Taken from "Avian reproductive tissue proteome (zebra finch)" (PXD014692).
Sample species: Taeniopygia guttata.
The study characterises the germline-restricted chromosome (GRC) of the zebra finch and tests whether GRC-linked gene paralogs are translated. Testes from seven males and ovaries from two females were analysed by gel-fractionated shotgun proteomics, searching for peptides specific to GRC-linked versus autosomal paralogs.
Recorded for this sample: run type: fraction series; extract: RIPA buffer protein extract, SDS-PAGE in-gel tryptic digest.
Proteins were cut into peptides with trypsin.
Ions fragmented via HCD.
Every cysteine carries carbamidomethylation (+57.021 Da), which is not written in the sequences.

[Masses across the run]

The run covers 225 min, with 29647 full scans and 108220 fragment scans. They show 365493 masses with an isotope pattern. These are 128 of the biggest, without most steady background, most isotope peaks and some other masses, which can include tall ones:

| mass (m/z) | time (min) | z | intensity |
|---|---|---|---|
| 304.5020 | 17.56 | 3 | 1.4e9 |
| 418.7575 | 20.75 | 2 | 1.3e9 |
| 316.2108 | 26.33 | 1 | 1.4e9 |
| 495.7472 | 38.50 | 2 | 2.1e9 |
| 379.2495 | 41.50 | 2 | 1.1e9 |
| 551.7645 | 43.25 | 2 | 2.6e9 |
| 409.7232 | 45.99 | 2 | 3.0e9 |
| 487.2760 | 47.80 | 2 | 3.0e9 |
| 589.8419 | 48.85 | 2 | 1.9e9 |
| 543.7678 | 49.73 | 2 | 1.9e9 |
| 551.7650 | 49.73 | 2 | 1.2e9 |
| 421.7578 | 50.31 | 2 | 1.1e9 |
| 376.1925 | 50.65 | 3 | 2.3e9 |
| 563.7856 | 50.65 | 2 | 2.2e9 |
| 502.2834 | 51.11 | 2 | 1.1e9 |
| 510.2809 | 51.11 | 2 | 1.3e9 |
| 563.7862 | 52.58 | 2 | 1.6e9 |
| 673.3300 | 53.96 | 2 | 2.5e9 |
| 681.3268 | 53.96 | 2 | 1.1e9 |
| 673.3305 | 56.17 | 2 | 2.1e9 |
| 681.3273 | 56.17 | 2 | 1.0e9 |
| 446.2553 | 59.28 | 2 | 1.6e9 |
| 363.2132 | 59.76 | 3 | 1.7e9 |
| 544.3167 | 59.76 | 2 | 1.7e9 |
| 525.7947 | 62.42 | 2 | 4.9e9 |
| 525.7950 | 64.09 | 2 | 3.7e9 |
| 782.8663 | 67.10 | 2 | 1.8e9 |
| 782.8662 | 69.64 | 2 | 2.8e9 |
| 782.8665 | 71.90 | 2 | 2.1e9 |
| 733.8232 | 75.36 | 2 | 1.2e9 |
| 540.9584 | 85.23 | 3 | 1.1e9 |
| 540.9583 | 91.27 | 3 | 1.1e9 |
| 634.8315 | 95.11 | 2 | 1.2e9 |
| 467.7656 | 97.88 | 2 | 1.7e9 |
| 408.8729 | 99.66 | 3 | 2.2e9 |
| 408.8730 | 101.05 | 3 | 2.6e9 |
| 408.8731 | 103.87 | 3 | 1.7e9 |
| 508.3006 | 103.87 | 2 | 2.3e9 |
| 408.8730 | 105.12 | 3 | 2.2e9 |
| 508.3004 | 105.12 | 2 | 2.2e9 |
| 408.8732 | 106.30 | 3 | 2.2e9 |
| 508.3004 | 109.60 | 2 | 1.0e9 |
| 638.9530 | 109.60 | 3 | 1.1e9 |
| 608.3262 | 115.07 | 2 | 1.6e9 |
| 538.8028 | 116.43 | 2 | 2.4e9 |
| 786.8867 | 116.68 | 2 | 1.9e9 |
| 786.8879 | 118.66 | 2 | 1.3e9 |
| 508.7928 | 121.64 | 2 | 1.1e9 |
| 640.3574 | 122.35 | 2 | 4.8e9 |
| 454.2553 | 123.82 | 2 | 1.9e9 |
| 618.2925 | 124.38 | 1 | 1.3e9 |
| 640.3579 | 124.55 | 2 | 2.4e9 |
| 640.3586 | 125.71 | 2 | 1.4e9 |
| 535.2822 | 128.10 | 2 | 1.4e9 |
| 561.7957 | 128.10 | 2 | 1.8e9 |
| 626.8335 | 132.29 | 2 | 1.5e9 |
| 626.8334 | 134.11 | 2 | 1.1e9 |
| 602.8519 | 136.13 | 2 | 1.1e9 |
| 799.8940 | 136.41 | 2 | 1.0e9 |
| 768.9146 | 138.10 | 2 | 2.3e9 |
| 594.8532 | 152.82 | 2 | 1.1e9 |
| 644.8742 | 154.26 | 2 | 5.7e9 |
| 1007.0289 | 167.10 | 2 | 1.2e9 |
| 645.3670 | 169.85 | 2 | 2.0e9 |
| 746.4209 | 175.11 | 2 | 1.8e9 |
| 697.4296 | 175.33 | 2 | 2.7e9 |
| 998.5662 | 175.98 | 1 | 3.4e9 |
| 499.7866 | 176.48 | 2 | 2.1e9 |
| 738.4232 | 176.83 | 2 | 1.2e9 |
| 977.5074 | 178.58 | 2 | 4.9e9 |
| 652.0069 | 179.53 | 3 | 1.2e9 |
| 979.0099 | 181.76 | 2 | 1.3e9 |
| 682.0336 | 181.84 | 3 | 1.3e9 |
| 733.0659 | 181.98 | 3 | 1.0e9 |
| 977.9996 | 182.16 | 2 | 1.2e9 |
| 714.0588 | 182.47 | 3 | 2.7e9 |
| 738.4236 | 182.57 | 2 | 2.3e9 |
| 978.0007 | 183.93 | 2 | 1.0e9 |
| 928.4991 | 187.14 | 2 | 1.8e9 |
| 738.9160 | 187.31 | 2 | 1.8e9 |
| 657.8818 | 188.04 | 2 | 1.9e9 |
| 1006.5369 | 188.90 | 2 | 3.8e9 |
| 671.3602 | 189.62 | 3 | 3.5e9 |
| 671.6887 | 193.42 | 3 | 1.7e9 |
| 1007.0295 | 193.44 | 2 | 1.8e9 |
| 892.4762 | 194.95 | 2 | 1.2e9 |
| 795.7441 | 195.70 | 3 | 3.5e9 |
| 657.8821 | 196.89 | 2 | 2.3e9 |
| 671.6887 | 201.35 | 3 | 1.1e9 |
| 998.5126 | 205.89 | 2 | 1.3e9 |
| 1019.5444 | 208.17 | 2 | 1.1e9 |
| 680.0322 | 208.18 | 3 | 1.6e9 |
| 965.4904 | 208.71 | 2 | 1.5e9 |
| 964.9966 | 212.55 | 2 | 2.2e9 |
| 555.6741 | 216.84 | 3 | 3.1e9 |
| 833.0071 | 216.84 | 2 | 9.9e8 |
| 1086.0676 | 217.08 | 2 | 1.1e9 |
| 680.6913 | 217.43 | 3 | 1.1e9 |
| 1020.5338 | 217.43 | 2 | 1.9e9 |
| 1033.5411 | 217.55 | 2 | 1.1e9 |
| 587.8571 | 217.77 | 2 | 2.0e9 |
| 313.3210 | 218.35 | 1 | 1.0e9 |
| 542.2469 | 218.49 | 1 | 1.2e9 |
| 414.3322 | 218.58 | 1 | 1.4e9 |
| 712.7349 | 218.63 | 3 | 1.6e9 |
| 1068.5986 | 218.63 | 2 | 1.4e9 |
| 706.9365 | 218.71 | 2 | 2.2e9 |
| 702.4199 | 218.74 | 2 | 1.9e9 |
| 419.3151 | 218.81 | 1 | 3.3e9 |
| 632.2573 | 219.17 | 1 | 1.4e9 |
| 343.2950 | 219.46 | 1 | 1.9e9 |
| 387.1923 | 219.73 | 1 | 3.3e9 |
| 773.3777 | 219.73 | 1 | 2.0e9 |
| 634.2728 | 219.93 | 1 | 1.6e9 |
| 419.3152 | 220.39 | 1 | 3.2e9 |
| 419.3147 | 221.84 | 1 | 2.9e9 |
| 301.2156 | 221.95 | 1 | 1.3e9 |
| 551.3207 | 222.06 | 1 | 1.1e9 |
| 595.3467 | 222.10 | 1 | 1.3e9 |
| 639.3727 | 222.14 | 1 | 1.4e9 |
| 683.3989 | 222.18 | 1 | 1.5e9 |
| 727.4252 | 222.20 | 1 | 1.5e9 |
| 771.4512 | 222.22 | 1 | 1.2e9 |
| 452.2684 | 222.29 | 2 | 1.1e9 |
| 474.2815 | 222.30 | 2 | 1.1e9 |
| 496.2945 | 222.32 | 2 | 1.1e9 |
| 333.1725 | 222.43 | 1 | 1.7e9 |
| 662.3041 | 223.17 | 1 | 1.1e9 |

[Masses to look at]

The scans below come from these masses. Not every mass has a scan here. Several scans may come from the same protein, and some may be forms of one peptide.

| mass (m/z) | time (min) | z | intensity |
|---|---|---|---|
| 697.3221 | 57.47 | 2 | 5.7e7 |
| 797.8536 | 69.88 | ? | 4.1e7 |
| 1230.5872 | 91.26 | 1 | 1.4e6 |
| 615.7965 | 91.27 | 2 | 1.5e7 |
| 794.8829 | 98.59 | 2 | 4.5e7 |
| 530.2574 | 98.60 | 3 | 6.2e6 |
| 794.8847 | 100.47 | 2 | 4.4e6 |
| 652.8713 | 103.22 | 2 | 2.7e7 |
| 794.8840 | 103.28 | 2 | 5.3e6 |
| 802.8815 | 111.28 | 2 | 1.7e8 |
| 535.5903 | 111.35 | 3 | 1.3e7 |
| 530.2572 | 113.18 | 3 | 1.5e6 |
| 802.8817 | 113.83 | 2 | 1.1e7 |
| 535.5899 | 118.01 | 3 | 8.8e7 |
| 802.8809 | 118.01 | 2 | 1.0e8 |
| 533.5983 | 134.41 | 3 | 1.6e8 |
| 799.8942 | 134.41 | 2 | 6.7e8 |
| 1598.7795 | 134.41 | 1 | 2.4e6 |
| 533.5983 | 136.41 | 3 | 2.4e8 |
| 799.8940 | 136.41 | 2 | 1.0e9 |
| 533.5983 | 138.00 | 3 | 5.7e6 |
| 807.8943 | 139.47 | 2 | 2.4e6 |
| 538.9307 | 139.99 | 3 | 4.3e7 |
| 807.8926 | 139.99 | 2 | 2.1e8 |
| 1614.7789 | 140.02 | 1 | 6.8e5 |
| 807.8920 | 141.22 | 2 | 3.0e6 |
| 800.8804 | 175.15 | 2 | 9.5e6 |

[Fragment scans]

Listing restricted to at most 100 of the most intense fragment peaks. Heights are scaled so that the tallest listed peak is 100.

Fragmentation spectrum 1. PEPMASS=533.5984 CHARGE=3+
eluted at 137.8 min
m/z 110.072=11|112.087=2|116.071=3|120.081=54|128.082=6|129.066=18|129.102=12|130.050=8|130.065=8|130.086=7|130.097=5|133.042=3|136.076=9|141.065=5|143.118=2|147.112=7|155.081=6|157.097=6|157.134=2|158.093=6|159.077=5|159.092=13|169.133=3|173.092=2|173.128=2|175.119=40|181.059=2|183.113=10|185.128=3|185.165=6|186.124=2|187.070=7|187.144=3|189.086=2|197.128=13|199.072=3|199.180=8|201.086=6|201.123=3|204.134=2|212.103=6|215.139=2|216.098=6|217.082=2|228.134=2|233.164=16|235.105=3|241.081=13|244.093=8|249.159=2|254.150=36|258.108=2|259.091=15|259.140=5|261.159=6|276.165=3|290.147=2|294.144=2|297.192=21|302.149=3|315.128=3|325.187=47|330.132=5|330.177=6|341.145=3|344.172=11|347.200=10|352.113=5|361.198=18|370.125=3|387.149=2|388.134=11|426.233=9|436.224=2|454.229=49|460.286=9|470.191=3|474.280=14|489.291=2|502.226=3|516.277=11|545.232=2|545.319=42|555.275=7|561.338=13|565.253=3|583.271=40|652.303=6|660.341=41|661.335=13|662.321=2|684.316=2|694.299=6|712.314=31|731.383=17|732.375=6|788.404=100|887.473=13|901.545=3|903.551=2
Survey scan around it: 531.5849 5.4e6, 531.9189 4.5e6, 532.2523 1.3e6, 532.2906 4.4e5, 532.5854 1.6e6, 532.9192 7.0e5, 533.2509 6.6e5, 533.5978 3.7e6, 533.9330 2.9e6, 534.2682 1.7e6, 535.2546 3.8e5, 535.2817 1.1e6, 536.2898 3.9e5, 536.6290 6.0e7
Peak labels: 175.119 = y1 +R; 361.198 = y2 +W; 474.280 = y3 +L; 545.319 = y4 +A; 660.341 = y5 +D; 731.383 = y6 +A; 788.404 = y7 +G; 887.473 = y8 +V; 197.128 = b2 +[+26.0157]-LG; 254.150 = b3 +G; 325.187 = b4 +A; 454.229 = b5 +E; 583.271 = b6 +E; 712.314 = b7 +E; 158.093 = y1-17; 344.172 = y2-17; 694.299 = b7-18; 169.133 = a2; 297.192 = a4; 426.233 = a5; 555.275 = a6; 684.316 = a7; 129.066 = internal-GA; 129.102 = internal-VG-28; 157.097 = internal-VG; 157.134 = internal-AL-28; 159.077 = internal-AD-28; 173.092 = internal-AE-28; 185.128 = internal-AL; 187.070 = internal-AD; 201.086 = internal-AE; 228.134 = internal-VGA; 241.081 = internal-EE-18; 244.093 = internal-GAD; 258.108 = internal-GAE; 259.091 = internal-EE; 315.128 = internal-GGAE; 330.132 = internal-AEE; 370.125 = internal-EEE-18; 387.149 = internal-GAEE; 388.134 = internal-EEE; 112.087 = imm(R-17); 159.092 = imm(W)
Leading candidate: [+26.0157]-LGGAEEEVGADALWR, 0.90

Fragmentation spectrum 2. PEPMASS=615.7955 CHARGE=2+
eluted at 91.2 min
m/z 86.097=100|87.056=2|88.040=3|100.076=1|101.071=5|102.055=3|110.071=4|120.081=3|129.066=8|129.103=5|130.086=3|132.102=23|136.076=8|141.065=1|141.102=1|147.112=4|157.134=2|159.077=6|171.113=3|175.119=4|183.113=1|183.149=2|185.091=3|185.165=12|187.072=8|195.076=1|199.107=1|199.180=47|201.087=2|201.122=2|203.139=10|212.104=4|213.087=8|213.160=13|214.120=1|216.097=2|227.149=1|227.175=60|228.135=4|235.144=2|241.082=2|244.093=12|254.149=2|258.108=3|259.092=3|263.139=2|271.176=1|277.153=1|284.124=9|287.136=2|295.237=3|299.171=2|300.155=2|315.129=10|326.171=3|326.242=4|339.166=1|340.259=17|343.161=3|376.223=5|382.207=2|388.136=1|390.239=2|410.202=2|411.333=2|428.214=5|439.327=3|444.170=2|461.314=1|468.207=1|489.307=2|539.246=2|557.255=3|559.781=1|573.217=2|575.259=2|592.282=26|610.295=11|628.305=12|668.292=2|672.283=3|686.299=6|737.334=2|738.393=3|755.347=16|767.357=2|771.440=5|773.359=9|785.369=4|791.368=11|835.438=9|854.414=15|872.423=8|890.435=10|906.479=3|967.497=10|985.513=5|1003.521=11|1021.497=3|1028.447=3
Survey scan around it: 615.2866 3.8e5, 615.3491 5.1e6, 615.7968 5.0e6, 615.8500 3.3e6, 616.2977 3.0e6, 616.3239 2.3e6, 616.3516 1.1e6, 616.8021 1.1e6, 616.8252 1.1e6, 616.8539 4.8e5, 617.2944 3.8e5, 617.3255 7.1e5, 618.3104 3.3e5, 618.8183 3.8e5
Peak labels: 132.102 = y1 +L; 203.139 = y2 +A; 171.113 = b2 +LG; 228.135 = b3 +G; 299.171 = b4 +A; 428.214 = b5 +E; 557.255 = b6 +E; 686.299 = b7 +E; 785.369 = b8 +V; 1028.447 = b11 +GAD; 300.155 = y3-18; 410.202 = b5-18; 539.246 = b6-18; 668.292 = b7-18; 767.357 = b8-18; 271.176 = a4; 244.093 = internal-GAD; 258.108 = internal-GAE; 315.129 = internal-GGAE; 343.161 = internal-VGAD; 388.136 = internal-EEE; 86.097 = imm(L/I); 88.040 = imm(D); 102.055 = imm(E)
Leading candidate: LGGAEEEVGADAL, 0.98

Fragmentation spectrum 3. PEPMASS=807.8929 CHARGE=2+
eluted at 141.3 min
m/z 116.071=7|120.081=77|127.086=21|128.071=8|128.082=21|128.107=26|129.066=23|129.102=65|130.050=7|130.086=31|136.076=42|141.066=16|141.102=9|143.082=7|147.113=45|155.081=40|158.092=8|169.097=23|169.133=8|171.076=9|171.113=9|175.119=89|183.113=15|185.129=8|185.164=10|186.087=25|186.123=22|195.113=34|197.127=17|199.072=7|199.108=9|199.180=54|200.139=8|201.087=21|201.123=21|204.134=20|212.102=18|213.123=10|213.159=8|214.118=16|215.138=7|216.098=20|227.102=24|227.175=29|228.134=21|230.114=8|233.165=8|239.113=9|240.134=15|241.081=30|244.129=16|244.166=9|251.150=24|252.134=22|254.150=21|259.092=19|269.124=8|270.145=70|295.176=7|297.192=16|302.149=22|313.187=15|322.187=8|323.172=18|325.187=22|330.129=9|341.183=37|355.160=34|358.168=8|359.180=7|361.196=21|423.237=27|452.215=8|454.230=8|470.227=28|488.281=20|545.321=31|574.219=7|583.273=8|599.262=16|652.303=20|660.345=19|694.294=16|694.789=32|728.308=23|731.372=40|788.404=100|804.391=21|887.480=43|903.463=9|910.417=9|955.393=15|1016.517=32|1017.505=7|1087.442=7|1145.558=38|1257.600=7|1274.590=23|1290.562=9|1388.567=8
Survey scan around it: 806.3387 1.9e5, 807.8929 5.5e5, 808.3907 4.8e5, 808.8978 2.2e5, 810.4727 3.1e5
Against scan 1, this peptide measures about 16.00 Da heavier. Shared peaks include scan 1's y1, y2, y4, y5, y6, y7 and y8. Shifted by that mass: that scan's b2 to 213.123, b3 to 270.145, b4 to 341.183, b5 to 470.227, b6 to 599.262.
Peak labels: 175.119 = y1 +R; 361.196 = y2 +W; 545.321 = y4 +AL; 660.345 = y5 +D; 731.372 = y6 +A; 788.404 = y7 +G; 887.480 = y8 +V; 1016.517 = y9 +E; 1145.558 = y10 +E; 1274.590 = y11 +E; 213.123 = b2 +[+42.0106]-LG; 270.145 = b3 +G; 341.183 = b4 +A; 470.227 = b5 +E; 599.262 = b6 +E; 728.308 = b7 +E; 158.092 = y1-17; 195.113 = b2-18; 252.134 = b3-18; 323.172 = b4-18; 452.215 = b5-18; 128.107 = a1; 185.129 = a2; 313.187 = a4; 186.087 = internal-GGA; 228.134 = internal-VGA; 330.129 = internal-AEE
Leading candidate: [+42.0106]-LGGAEEEVGADALWR, 0.80

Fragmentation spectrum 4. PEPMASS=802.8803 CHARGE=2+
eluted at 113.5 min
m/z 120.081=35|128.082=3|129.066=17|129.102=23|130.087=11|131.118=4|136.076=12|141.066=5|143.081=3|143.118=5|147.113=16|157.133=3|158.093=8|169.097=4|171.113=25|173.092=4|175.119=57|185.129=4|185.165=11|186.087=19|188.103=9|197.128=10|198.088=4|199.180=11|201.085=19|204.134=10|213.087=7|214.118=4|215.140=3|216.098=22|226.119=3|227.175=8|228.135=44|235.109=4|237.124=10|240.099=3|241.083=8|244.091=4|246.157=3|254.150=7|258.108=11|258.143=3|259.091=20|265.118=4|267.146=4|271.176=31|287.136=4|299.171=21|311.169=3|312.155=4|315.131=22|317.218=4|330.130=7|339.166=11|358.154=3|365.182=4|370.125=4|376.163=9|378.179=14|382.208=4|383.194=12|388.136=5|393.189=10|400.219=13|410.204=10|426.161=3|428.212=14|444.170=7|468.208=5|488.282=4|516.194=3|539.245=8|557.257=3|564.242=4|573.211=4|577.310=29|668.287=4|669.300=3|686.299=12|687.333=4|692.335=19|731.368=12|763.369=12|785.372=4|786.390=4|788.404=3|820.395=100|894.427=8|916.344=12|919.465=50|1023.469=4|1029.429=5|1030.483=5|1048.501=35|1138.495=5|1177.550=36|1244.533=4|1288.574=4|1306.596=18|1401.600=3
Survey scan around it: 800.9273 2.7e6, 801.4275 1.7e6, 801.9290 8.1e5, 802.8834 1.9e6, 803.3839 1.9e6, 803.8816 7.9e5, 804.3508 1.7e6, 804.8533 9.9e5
Against scan 2, this peptide measures about 374.17 Da heavier. Shared peaks include that scan's b2, b3, b4, b5, b6, b7 and b8. Moved by the same mass: scan 2's y2 to 577.310 (y4 here).
Peak labels: 175.119 = y1 +R; 393.189 = y2 +W[+31.9898]; 577.310 = y4 +AL; 692.335 = y5 +D; 763.369 = y6 +A; 820.395 = y7 +G; 919.465 = y8 +V; 1048.501 = y9 +E; 1177.550 = y10 +E; 1306.596 = y11 +E; 171.113 = b2 +LG; 228.135 = b3 +G; 299.171 = b4 +A; 428.212 = b5 +E; 557.257 = b6 +E; 686.299 = b7 +E; 785.372 = b8 +V; 158.093 = y1-17; 376.163 = y2-17; 1288.574 = y11-18; 410.204 = b5-18; 539.245 = b6-18; 668.287 = b7-18; 143.118 = a2; 271.176 = a4; 400.219 = a5; 129.066 = internal-GA; 157.133 = internal-AL-28; 185.129 = internal-AL; 186.087 = internal-GGA; 240.099 = internal-GAE-18; 241.083 = internal-EE-18; 244.091 = internal-GAD; 258.108 = internal-GAE; 259.091 = internal-EE; 315.131 = internal-GGAE; 330.130 = internal-AEE; 370.125 = internal-EEE-18; 388.136 = internal-EEE
Leading candidate: LGGAEEEVGADALW[+31.9898]R, 0.90

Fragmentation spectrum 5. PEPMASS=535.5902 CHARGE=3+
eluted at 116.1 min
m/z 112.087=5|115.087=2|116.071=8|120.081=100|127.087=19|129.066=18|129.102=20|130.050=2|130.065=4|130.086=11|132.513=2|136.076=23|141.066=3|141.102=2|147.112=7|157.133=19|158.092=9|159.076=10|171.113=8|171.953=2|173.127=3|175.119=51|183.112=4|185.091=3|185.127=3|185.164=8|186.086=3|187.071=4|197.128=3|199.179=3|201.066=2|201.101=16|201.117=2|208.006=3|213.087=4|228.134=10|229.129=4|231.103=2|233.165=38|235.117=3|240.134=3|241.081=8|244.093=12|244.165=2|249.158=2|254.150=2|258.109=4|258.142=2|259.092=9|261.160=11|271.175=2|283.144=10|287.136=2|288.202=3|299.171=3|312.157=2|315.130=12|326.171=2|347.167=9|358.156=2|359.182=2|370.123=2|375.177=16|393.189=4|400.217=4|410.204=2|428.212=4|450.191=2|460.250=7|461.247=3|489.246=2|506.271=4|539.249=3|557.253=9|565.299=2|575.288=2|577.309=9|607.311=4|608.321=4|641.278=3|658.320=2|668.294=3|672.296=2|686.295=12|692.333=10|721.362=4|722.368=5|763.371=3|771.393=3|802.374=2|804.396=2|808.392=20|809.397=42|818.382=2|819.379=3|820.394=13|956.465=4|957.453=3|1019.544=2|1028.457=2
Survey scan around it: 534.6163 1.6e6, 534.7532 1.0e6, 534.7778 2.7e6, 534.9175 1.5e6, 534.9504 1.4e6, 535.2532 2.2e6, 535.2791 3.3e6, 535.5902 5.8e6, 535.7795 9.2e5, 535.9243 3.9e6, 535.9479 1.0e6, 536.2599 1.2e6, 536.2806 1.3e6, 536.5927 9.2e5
Same neutral mass as scan 4, at another charge, but 3 min later. Shared peaks include scan 4's b6, b7, y1, y2, y4, y5, y6 and y7.
Peak labels: 175.119 = y1 +R; 393.189 = y2 +W[+31.9898]; 506.271 = y3 +L; 577.309 = y4 +A; 692.333 = y5 +D; 763.371 = y6 +A; 820.394 = y7 +G; 171.113 = b2 +LG; 228.134 = b3 +G; 299.171 = b4 +A; 428.212 = b5 +E; 557.253 = b6 +E; 686.295 = b7 +E; 1028.457 = b11; 158.092 = y1-17; 375.177 = y2-18; 489.246 = y3-17; 802.374 = y7-18; 410.204 = b5-18; 539.249 = b6-18; 668.294 = b7-18; 271.175 = a4; 400.217 = a5; 186.086 = internal-GGA; 244.093 = internal-GAD; 258.109 = internal-GAE; 315.130 = internal-GGAE; 112.087 = imm(R-17)
Leading candidate: LGGAEEEVGADALW[+31.9898]R, 0.90

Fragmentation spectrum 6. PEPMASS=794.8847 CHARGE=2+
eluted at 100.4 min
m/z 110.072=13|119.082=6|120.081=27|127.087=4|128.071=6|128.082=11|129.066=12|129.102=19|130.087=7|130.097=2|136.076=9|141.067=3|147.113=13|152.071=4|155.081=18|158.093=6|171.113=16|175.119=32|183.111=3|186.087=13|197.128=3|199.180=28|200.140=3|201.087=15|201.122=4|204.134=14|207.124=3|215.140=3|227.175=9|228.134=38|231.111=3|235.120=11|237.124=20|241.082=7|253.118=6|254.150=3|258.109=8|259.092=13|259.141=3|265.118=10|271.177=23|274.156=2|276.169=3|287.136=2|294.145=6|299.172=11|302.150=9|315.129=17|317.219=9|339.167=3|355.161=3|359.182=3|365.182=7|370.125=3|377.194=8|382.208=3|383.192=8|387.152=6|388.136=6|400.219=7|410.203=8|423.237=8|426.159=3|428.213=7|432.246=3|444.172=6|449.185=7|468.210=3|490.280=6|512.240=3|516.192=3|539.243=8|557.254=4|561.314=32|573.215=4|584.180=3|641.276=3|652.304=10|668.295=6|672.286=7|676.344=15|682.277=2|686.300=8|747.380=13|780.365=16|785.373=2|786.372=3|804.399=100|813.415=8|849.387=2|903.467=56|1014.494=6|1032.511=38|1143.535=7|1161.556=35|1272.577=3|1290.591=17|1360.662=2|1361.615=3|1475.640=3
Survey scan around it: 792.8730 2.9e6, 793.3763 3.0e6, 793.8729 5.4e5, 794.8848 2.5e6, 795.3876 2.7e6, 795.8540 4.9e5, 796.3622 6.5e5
Compared with scan 4, the neutral mass is about 15.99 Da lighter. The peaks in common include that scan's b2, b3, b4, b5, b6, b7, b8 and y1. Shifted by that mass: scan 4's y2 to 377.194, y4 to 561.314, y5 to 676.344, y6 to 747.380, y7 to 804.399.
Peak labels: 175.119 = y1 +R; 377.194 = y2 +W[+15.9949]; 490.280 = y3 +L; 561.314 = y4 +A; 676.344 = y5 +D; 747.380 = y6 +A; 804.399 = y7 +G; 903.467 = y8 +V; 1032.511 = y9 +E; 1161.556 = y10 +E; 1290.591 = y11 +E; 171.113 = b2 +LG; 228.134 = b3 +G; 299.172 = b4 +A; 428.213 = b5 +E; 557.254 = b6 +E; 686.300 = b7 +E; 785.373 = b8 +V; 158.093 = y1-17; 359.182 = y2-18; 1014.494 = y9-18; 1143.535 = y10-18; 1272.577 = y11-18; 410.203 = b5-18; 539.243 = b6-18; 668.295 = b7-18; 200.140 = a3; 271.177 = a4; 400.219 = a5; 786.372 = parent-17(2+); 129.066 = internal-GA; 186.087 = internal-GGA; 201.087 = internal-AE; 241.082 = internal-EE-18; 258.109 = internal-GAE; 259.092 = internal-EE; 315.129 = internal-GGAE; 370.125 = internal-EEE-18; 387.152 = internal-GAEE; 388.136 = internal-EEE
Leading candidate: LGGAEEEVGADALW[+15.9949]R, 0.90

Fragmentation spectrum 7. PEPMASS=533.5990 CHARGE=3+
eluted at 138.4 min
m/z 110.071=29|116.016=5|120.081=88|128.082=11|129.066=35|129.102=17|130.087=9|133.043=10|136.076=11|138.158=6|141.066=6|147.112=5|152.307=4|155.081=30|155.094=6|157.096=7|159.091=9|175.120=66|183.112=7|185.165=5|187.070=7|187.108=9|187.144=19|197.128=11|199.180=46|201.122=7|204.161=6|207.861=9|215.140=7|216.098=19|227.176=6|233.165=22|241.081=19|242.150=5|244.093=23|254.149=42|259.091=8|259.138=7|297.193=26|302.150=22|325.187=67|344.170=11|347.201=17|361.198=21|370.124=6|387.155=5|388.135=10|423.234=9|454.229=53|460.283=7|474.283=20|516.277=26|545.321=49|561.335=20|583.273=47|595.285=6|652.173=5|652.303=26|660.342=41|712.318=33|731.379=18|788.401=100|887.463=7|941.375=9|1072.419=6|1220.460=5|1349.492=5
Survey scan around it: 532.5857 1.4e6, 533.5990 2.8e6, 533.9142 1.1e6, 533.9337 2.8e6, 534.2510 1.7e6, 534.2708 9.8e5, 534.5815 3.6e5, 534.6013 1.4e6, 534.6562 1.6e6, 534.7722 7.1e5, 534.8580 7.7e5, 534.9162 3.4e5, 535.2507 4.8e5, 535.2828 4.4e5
Same precursor as scan 1. Recurring here: scan 1's y1, y2, y3, y4, y5, y6, y7 and y8.
Peak labels: 175.120 = y1 +R; 361.198 = y2 +W; 474.283 = y3 +L; 545.321 = y4 +A; 660.342 = y5 +D; 731.379 = y6 +A; 788.401 = y7 +G; 887.463 = y8 +V; 197.128 = b2 +[+26.0157]-LG; 254.149 = b3 +G; 325.187 = b4 +A; 454.229 = b5 +E; 583.273 = b6 +E; 712.318 = b7 +E; 344.170 = y2-17; 297.193 = a4; 129.066 = internal-GA; 129.102 = internal-VG-28; 157.096 = internal-VG; 187.070 = internal-AD; 241.081 = internal-EE-18; 244.093 = internal-GAD; 259.091 = internal-EE; 370.124 = internal-EEE-18; 388.135 = internal-EEE; 159.091 = imm(W)
Leading candidate: [+26.0157]-LGGAEEEVGADALWR, 0.90

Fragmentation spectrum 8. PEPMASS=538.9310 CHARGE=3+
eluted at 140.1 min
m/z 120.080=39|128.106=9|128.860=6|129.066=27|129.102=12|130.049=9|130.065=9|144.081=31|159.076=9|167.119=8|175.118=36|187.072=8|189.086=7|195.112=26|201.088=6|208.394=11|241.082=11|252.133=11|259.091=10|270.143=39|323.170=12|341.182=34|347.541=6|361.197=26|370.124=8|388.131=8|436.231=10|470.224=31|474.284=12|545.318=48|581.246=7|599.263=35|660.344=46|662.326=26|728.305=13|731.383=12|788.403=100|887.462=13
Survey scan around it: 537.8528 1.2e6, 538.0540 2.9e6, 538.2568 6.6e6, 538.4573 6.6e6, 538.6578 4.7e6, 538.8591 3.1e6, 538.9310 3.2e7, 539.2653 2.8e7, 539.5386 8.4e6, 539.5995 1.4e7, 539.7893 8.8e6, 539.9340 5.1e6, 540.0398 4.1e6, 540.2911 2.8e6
Compared with scan 7, this peptide measures about 16.00 Da heavier. Shared peaks include that scan's y1, y2, y3, y4, y5, y6, y7 and y8. Shifted by that mass: that scan's b3 to 270.143, b4 to 341.182, b5 to 470.224, b6 to 599.263, b7 to 728.305.
Peak labels: 175.118 = y1 +R; 361.197 = y2 +W; 474.284 = y3 +L; 545.318 = y4 +A; 660.344 = y5 +D; 731.383 = y6 +A; 788.403 = y7 +G; 887.462 = y8 +V; 270.143 = b3 +[+42.0106]-LGG; 341.182 = b4 +A; 470.224 = b5 +E; 599.263 = b6 +E; 728.305 = b7 +E; 195.112 = b2-18; 252.133 = b3-18; 323.170 = b4-18; 581.246 = b6-18; 128.106 = a1; 129.066 = internal-GA; 159.076 = internal-AD-28; 187.072 = internal-AD; 201.088 = internal-AE; 241.082 = internal-EE-18; 259.091 = internal-EE; 370.124 = internal-EEE-18; 388.131 = internal-EEE
Leading candidate: [+42.0106]-LGGAEEEVGADALWR, 0.90

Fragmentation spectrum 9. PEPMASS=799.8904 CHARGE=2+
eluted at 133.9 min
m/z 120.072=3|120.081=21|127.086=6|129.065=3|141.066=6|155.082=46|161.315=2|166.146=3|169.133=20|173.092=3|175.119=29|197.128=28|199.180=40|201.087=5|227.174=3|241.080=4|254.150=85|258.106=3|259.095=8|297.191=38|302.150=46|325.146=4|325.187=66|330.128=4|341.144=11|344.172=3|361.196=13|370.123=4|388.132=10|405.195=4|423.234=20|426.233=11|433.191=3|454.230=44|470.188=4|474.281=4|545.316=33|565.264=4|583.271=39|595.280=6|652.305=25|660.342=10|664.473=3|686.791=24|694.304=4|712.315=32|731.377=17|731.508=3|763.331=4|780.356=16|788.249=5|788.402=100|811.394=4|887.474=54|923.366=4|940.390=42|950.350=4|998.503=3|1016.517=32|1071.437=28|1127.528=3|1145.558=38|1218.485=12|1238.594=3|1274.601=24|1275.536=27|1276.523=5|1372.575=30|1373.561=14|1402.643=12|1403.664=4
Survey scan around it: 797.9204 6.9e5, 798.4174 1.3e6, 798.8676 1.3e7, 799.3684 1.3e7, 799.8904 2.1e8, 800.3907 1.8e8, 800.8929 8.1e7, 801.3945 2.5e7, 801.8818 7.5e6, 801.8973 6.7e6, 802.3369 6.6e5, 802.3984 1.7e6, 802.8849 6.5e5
Same neutral mass as scan 1, at another charge, but 4 min earlier. Shared peaks include scan 1's y1, y2, y3, y4, y5, y6, y7 and y8.
Peak labels: 175.119 = y1 +R; 361.196 = y2 +W; 474.281 = y3 +L; 545.316 = y4 +A; 660.342 = y5 +D; 731.377 = y6 +A; 788.402 = y7 +G; 887.474 = y8 +V; 1016.517 = y9 +E; 1145.558 = y10 +E; 1274.601 = y11 +E; 1402.643 = y13 +GA; 197.128 = b2 +[+26.0157]-LG; 254.150 = b3 +G; 325.187 = b4 +A; 454.230 = b5 +E; 583.271 = b6 +E; 712.315 = b7 +E; 811.394 = b8 +V; 1238.594 = b13; 344.172 = y2-17; 998.503 = y9-18; 565.264 = b6-18; 694.304 = b7-18; 169.133 = a2; 297.191 = a4; 426.233 = a5; 129.065 = internal-GA; 173.092 = internal-AE-28; 201.087 = internal-AE; 258.106 = internal-GAE; 330.128 = internal-AEE; 370.123 = internal-EEE-18; 388.132 = internal-EEE
Leading candidate: [+26.0157]-LGGAEEEVGADALWR, 0.90

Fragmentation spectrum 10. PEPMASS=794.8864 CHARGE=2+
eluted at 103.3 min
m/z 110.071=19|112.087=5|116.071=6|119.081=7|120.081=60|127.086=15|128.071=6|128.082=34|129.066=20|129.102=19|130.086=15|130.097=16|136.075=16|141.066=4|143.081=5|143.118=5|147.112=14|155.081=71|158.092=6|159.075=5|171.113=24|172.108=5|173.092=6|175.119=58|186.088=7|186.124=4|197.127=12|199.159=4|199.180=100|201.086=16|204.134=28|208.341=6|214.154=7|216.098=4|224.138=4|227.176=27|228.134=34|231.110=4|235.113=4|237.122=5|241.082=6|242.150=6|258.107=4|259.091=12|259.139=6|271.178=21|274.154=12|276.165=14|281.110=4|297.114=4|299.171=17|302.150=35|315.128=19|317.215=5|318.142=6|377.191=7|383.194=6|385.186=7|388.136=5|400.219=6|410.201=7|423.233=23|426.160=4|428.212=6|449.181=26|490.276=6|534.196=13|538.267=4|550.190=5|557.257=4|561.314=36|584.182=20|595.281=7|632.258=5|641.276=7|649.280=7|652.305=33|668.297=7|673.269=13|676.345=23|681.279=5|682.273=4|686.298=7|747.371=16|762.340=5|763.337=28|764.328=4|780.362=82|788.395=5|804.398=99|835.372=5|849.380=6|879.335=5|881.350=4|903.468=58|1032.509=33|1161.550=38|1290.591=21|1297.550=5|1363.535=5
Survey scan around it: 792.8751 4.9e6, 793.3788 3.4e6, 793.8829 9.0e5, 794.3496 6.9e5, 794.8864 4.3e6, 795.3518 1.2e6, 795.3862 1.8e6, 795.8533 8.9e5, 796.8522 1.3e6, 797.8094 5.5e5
The same precursor as scan 6, but 3 min later. Shared peaks include scan 6's y4, y5, y6, y7, y8, y9, y10 and y11.
Peak labels: 175.119 = y1 +R; 377.191 = y2 +W[+15.9949]; 490.276 = y3 +L; 561.314 = y4 +A; 676.345 = y5 +D; 747.371 = y6 +A; 804.398 = y7 +G; 903.468 = y8 +V; 1032.509 = y9 +E; 1161.550 = y10 +E; 1290.591 = y11 +E; 171.113 = b2 +LG; 228.134 = b3 +G; 299.171 = b4 +A; 428.212 = b5 +E; 557.257 = b6 +E; 686.298 = b7 +E; 158.092 = y1-17; 410.201 = b5-18; 143.118 = a2; 271.178 = a4; 400.219 = a5; 186.088 = internal-GGA; 258.107 = internal-GAE; 315.128 = internal-GGAE; 388.136 = internal-EEE; 112.087 = imm(R-17)
Leading candidate: LGGAEEEVGADALW[+15.9949]R, 0.90

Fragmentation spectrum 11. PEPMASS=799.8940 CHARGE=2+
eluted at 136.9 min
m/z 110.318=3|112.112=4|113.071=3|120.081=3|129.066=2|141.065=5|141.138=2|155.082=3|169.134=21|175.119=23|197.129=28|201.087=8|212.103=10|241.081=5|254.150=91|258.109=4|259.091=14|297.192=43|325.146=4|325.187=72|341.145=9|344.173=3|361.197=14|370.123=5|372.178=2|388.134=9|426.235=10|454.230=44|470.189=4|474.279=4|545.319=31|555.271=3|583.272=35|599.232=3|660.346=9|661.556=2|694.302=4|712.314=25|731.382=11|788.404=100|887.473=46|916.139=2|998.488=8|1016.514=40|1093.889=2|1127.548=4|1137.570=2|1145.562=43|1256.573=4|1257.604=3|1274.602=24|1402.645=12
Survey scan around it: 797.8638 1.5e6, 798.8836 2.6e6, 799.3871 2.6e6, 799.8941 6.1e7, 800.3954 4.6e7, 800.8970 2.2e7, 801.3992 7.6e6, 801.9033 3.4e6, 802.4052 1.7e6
Same neutral mass as scan 1, at another charge. Shared peaks include scan 1's y1, y2, y3, y4, y5, y6, y7 and y8.
Peak labels: 175.119 = y1 +R; 361.197 = y2 +W; 474.279 = y3 +L; 545.319 = y4 +A; 660.346 = y5 +D; 731.382 = y6 +A; 788.404 = y7 +G; 887.473 = y8 +V; 1016.514 = y9 +E; 1145.562 = y10 +E; 1274.602 = y11 +E; 197.129 = b2 +[+26.0157]-LG; 254.150 = b3 +G; 325.187 = b4 +A; 454.230 = b5 +E; 583.272 = b6 +E; 712.314 = b7 +E; 344.173 = y2-17; 1127.548 = y10-18; 694.302 = b7-18; 112.112 = a1; 169.134 = a2; 297.192 = a4; 426.235 = a5; 129.066 = internal-GA; 201.087 = internal-AE; 241.081 = internal-EE-18; 258.109 = internal-GAE; 259.091 = internal-EE; 370.123 = internal-EEE-18; 388.134 = internal-EEE
Leading candidate: [+26.0157]-LGGAEEEVGADALWR, 0.90

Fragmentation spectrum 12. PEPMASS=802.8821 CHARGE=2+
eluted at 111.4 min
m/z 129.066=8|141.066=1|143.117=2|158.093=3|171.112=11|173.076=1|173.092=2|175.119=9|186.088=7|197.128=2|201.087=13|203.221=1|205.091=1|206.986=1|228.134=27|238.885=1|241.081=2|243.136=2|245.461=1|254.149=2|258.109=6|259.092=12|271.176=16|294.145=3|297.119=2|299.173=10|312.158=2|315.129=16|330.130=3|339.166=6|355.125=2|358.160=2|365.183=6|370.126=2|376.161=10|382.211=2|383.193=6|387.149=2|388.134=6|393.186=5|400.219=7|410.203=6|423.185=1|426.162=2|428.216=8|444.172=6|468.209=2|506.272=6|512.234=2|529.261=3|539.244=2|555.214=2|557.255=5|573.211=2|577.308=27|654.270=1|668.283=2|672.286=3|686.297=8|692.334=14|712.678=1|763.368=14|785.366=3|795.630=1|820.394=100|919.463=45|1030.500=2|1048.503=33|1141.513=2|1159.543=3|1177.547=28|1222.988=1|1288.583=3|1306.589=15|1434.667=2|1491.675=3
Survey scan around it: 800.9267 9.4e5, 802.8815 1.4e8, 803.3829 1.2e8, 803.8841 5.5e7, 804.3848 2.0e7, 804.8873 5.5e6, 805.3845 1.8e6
Same neutral mass as scan 5, at another charge, but 5 min earlier. The peaks in common include scan 5's b7, y1, y2, y3, y4, y5, y6 and y7.
Peak labels: 175.119 = y1 +R; 393.186 = y2 +W[+31.9898]; 506.272 = y3 +L; 577.308 = y4 +A; 692.334 = y5 +D; 763.368 = y6 +A; 820.394 = y7 +G; 919.463 = y8 +V; 1048.503 = y9 +E; 1177.547 = y10 +E; 1306.589 = y11 +E; 1491.675 = y14 +GGA; 171.112 = b2 +LG; 228.134 = b3 +G; 299.173 = b4 +A; 428.216 = b5 +E; 557.255 = b6 +E; 686.297 = b7 +E; 785.366 = b8 +V; 158.093 = y1-17; 376.161 = y2-17; 1030.500 = y9-18; 1159.543 = y10-18; 1288.583 = y11-18; 410.203 = b5-18; 539.244 = b6-18; 668.283 = b7-18; 143.117 = a2; 271.176 = a4; 400.219 = a5; 529.261 = a6; 129.066 = internal-GA; 173.092 = internal-AE-28; 186.088 = internal-GGA; 201.087 = internal-AE; 241.081 = internal-EE-18; 258.109 = internal-GAE; 259.092 = internal-EE; 315.129 = internal-GGAE; 330.130 = internal-AEE; 358.160 = internal-EEV; 370.126 = internal-EEE-18; 387.149 = internal-GAEE; 388.134 = internal-EEE
Leading candidate: LGGAEEEVGADALW[+31.9898]R, 0.90

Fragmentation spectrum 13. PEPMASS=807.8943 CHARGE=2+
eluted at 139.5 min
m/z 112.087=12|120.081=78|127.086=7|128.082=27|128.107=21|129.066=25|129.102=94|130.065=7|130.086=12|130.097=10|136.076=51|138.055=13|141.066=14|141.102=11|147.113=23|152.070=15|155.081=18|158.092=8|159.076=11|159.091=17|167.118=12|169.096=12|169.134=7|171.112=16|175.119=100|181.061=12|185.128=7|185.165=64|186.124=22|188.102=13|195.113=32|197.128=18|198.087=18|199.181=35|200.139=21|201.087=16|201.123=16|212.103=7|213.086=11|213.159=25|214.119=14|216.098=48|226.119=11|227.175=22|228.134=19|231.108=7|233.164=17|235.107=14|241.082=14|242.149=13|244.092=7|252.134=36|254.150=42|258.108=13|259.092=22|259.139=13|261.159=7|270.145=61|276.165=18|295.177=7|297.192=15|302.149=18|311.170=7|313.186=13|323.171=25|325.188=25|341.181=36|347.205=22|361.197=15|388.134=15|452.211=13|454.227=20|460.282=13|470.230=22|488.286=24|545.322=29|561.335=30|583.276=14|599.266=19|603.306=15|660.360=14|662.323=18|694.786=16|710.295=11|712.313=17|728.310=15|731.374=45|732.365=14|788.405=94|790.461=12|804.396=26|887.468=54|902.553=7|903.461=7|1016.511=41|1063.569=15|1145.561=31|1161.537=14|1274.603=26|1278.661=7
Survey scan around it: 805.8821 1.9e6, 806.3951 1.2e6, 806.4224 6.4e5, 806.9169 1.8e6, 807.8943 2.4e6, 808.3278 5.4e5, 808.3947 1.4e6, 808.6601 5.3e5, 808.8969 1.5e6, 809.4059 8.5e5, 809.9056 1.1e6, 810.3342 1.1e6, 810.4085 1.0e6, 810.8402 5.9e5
Same neutral mass as scan 8, in a different charge state. Recurring here: scan 8's b6, b7, y1, y2, y4, y6, y7 and y8.
Peak labels: 175.119 = y1 +R; 361.197 = y2 +W; 545.322 = y4 +AL; 731.374 = y6 +AD; 788.405 = y7 +G; 887.468 = y8 +V; 1016.511 = y9 +E; 1145.561 = y10 +E; 1274.603 = y11 +E; 270.145 = b3 +[+42.0106]-LGG; 341.181 = b4 +A; 470.230 = b5 +E; 599.266 = b6 +E; 728.310 = b7 +E; 158.092 = y1-17; 195.113 = b2-18; 252.134 = b3-18; 323.171 = b4-18; 452.211 = b5-18; 710.295 = b7-18; 128.107 = a1; 185.128 = a2; 242.149 = a3; 313.186 = a4; 228.134 = internal-VGA; 244.092 = internal-GAD; 258.108 = internal-GAE; 388.134 = internal-EEE; 112.087 = imm(R-17); 159.091 = imm(W)
Leading candidate: [+42.0106]-LGGAEEEVGADALWR, 0.50

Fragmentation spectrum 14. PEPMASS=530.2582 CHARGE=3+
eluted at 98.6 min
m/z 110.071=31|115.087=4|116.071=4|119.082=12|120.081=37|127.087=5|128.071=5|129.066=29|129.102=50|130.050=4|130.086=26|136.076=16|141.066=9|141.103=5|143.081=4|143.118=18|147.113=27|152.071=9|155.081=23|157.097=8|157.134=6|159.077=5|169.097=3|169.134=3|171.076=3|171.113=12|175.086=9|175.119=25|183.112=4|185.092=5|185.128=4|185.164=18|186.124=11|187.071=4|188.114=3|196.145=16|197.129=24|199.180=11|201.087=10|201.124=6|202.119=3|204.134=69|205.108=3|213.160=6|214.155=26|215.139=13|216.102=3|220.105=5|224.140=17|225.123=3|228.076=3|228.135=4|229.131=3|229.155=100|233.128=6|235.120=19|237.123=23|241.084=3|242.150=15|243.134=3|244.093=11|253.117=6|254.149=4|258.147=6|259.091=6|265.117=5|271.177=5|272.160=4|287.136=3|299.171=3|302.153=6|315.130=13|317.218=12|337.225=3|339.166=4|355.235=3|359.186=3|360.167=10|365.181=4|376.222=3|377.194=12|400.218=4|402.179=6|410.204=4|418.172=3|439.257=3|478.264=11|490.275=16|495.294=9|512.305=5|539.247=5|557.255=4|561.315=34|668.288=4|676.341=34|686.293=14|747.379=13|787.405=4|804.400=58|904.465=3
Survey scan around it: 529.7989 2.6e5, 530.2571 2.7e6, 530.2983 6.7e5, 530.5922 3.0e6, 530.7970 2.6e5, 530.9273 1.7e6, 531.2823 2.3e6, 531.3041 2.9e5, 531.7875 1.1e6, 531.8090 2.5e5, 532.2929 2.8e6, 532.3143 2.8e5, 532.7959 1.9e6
Same neutral mass as scan 6, in a different charge state, but 2 min earlier. The peaks in common include scan 6's b7, y1, y2, y3, y4, y5, y6 and y7.
Peak labels: 175.119 = y1 +R; 377.194 = y2 +W[+15.9949]; 490.275 = y3 +L; 561.315 = y4 +A; 676.341 = y5 +D; 747.379 = y6 +A; 804.400 = y7 +G; 171.113 = b2 +LG; 228.135 = b3 +G; 299.171 = b4 +A; 557.255 = b6 +EE; 686.293 = b7 +E; 360.167 = y2-17; 410.204 = b5-18; 539.247 = b6-18; 668.288 = b7-18; 143.118 = a2; 271.177 = a4; 244.093 = internal-GAD; 315.130 = internal-GGAE
Leading candidate: LGGAEEEVGADALW[+15.9949]R, 0.90

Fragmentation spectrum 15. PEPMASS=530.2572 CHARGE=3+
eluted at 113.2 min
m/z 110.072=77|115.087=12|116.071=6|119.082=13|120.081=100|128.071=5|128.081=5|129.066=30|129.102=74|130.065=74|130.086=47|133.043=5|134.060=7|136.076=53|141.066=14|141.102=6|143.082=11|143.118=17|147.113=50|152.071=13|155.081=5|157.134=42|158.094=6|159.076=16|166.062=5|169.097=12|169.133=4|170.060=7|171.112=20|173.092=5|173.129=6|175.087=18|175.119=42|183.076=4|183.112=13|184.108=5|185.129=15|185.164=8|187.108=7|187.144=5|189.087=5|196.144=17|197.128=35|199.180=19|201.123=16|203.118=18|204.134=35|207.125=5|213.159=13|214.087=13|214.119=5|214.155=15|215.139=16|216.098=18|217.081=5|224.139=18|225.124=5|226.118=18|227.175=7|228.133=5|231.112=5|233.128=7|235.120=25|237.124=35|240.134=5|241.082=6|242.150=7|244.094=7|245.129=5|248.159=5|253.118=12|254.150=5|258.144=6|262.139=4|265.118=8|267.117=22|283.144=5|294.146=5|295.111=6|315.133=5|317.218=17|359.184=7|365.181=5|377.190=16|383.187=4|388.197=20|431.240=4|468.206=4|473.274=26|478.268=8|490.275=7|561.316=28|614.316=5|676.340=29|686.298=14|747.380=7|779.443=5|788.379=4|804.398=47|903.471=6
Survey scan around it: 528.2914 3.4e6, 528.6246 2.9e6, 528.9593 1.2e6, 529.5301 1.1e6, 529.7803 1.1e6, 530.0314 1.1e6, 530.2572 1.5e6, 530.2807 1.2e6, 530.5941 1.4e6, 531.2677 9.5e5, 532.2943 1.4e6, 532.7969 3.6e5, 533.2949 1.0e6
The same precursor as scan 14, but 15 min later. Recurring here: scan 14's b7, y1, y2, y3, y4, y5, y6 and y7.
Peak labels: 175.119 = y1 +R; 377.190 = y2 +W[+15.9949]; 490.275 = y3 +L; 561.316 = y4 +A; 676.340 = y5 +D; 747.380 = y6 +A; 804.398 = y7 +G; 903.471 = y8 +V; 171.112 = b2 +LG; 228.133 = b3 +G; 686.298 = b7; 158.094 = y1-17; 359.184 = y2-18; 143.118 = a2
Leading candidate: LGGAEEEVGADALW[+15.9949]R, 0.90

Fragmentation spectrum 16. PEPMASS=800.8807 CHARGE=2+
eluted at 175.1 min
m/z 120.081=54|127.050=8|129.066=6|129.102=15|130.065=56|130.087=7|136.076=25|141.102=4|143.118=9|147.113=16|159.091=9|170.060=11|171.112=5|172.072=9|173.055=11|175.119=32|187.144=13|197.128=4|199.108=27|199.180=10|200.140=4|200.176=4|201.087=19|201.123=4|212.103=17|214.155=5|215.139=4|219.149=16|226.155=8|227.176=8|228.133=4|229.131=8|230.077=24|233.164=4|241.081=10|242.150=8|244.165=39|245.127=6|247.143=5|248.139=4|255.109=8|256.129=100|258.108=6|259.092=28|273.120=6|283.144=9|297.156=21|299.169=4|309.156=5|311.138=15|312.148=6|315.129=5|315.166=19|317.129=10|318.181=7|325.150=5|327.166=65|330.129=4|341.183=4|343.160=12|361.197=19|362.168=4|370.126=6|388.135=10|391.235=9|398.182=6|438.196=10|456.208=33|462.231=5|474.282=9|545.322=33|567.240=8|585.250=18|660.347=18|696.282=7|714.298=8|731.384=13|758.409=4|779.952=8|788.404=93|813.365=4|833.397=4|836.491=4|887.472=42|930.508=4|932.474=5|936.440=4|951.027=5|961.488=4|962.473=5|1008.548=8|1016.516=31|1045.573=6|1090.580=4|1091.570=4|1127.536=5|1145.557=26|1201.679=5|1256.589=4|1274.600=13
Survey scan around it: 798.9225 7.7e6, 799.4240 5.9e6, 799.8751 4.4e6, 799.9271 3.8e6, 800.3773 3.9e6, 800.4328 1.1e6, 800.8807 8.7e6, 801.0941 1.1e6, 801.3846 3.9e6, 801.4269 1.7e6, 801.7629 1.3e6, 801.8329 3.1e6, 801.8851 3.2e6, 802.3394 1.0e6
Compared with scan 7, this peptide measures about 1.97 Da heavier. Shared peaks include that scan's y1, y2, y3, y4, y5, y6, y7 and y8. Shifted by that mass: scan 7's b3 to 256.129, b4 to 327.166, b5 to 456.208, b6 to 585.250, b7 to 714.298.
Peak labels: 175.119 = y1 +R; 361.197 = y2 +W; 474.282 = y3 +L; 545.322 = y4 +A; 660.347 = y5 +D; 731.384 = y6 +A; 788.404 = y7 +G; 887.472 = y8 +V; 1016.516 = y9 +E; 1145.557 = y10 +E; 1274.600 = y11 +E; 199.108 = b2 +[+27.9949]-LG; 256.129 = b3 +G; 327.166 = b4 +A; 456.208 = b5 +E; 585.250 = b6 +E; 714.298 = b7 +E; 813.365 = b8 +V; 1256.589 = y11-18; 309.156 = b4-18; 438.196 = b5-18; 567.240 = b6-18; 696.282 = b7-18; 171.112 = a2; 228.133 = a3; 299.169 = a4; 129.066 = internal-GA; 201.087 = internal-AE; 241.081 = internal-EE-18; 258.108 = internal-GAE; 259.092 = internal-EE; 315.129 = internal-GGAE; 330.129 = internal-AEE; 343.160 = internal-VGAD; 370.126 = internal-EEE-18; 388.135 = internal-EEE; 159.091 = imm(W)
Leading candidate: [+27.9949]-LGGAEEEVGADALWR, 0.85

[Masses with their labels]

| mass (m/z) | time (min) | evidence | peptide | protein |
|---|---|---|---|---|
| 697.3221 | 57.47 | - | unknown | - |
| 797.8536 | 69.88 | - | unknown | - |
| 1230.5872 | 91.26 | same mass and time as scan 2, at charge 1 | LGGAEEEVGADAL | HBAD (or a close relative) |
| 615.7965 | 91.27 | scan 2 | LGGAEEEVGADAL | HBAD (or a close relative) |
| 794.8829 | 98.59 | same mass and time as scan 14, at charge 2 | LGGAEEEVGADALW[+15.9949]R | HBAD (or a close relative) |
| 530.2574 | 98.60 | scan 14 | LGGAEEEVGADALW[+15.9949]R | HBAD (or a close relative) |
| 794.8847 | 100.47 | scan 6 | LGGAEEEVGADALW[+15.9949]R | HBAD (or a close relative) |
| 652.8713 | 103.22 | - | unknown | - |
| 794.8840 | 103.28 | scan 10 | LGGAEEEVGADALW[+15.9949]R | HBAD (or a close relative) |
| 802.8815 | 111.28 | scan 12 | LGGAEEEVGADALW[+31.9898]R | HBAD (or a close relative) |
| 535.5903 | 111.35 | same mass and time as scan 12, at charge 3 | LGGAEEEVGADALW[+31.9898]R | HBAD (or a close relative) |
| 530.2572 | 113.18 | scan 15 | LGGAEEEVGADALW[+15.9949]R | HBAD (or a close relative) |
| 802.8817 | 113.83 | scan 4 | LGGAEEEVGADALW[+31.9898]R | HBAD (or a close relative) |
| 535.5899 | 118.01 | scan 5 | LGGAEEEVGADALW[+31.9898]R | HBAD (or a close relative) |
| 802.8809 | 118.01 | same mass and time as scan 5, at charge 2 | LGGAEEEVGADALW[+31.9898]R | HBAD (or a close relative) |
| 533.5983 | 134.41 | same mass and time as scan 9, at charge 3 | [+26.0157]-LGGAEEEVGADALWR | HBAD (or a close relative) |
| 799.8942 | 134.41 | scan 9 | [+26.0157]-LGGAEEEVGADALWR | HBAD (or a close relative) |
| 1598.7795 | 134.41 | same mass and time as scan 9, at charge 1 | [+26.0157]-LGGAEEEVGADALWR | HBAD (or a close relative) |
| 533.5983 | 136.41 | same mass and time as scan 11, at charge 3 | [+26.0157]-LGGAEEEVGADALWR | HBAD (or a close relative) |
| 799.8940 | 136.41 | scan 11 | [+26.0157]-LGGAEEEVGADALWR | HBAD (or a close relative) |
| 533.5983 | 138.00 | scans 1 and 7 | [+26.0157]-LGGAEEEVGADALWR | HBAD (or a close relative) |
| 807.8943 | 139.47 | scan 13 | [+42.0106]-LGGAEEEVGADALWR (uncertain) | HBAD (or a close relative), if the peptide is right |
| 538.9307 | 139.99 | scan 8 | [+42.0106]-LGGAEEEVGADALWR | HBAD (or a close relative) |
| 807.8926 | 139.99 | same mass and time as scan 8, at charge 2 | [+42.0106]-LGGAEEEVGADALWR | HBAD (or a close relative) |
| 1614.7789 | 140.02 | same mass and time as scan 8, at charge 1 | [+42.0106]-LGGAEEEVGADALWR | HBAD (or a close relative) |
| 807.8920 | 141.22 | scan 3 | [+42.0106]-LGGAEEEVGADALWR (uncertain) | HBAD (or a close relative), if the peptide is right |
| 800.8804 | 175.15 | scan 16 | [+27.9949]-LGGAEEEVGADALWR | HBAD (or a close relative) |

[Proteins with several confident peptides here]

- Scans 1, 2, 4, 5, 6, 7, 8, 9, 10, 11, 12, 14, 15 and 16: 2 peptides of Hemoglobin alpha, subunit D (HBAD, B5FXM1). These scans cover residues 17-31 of its 141 residues. Scans 3 and 13 may belong here too.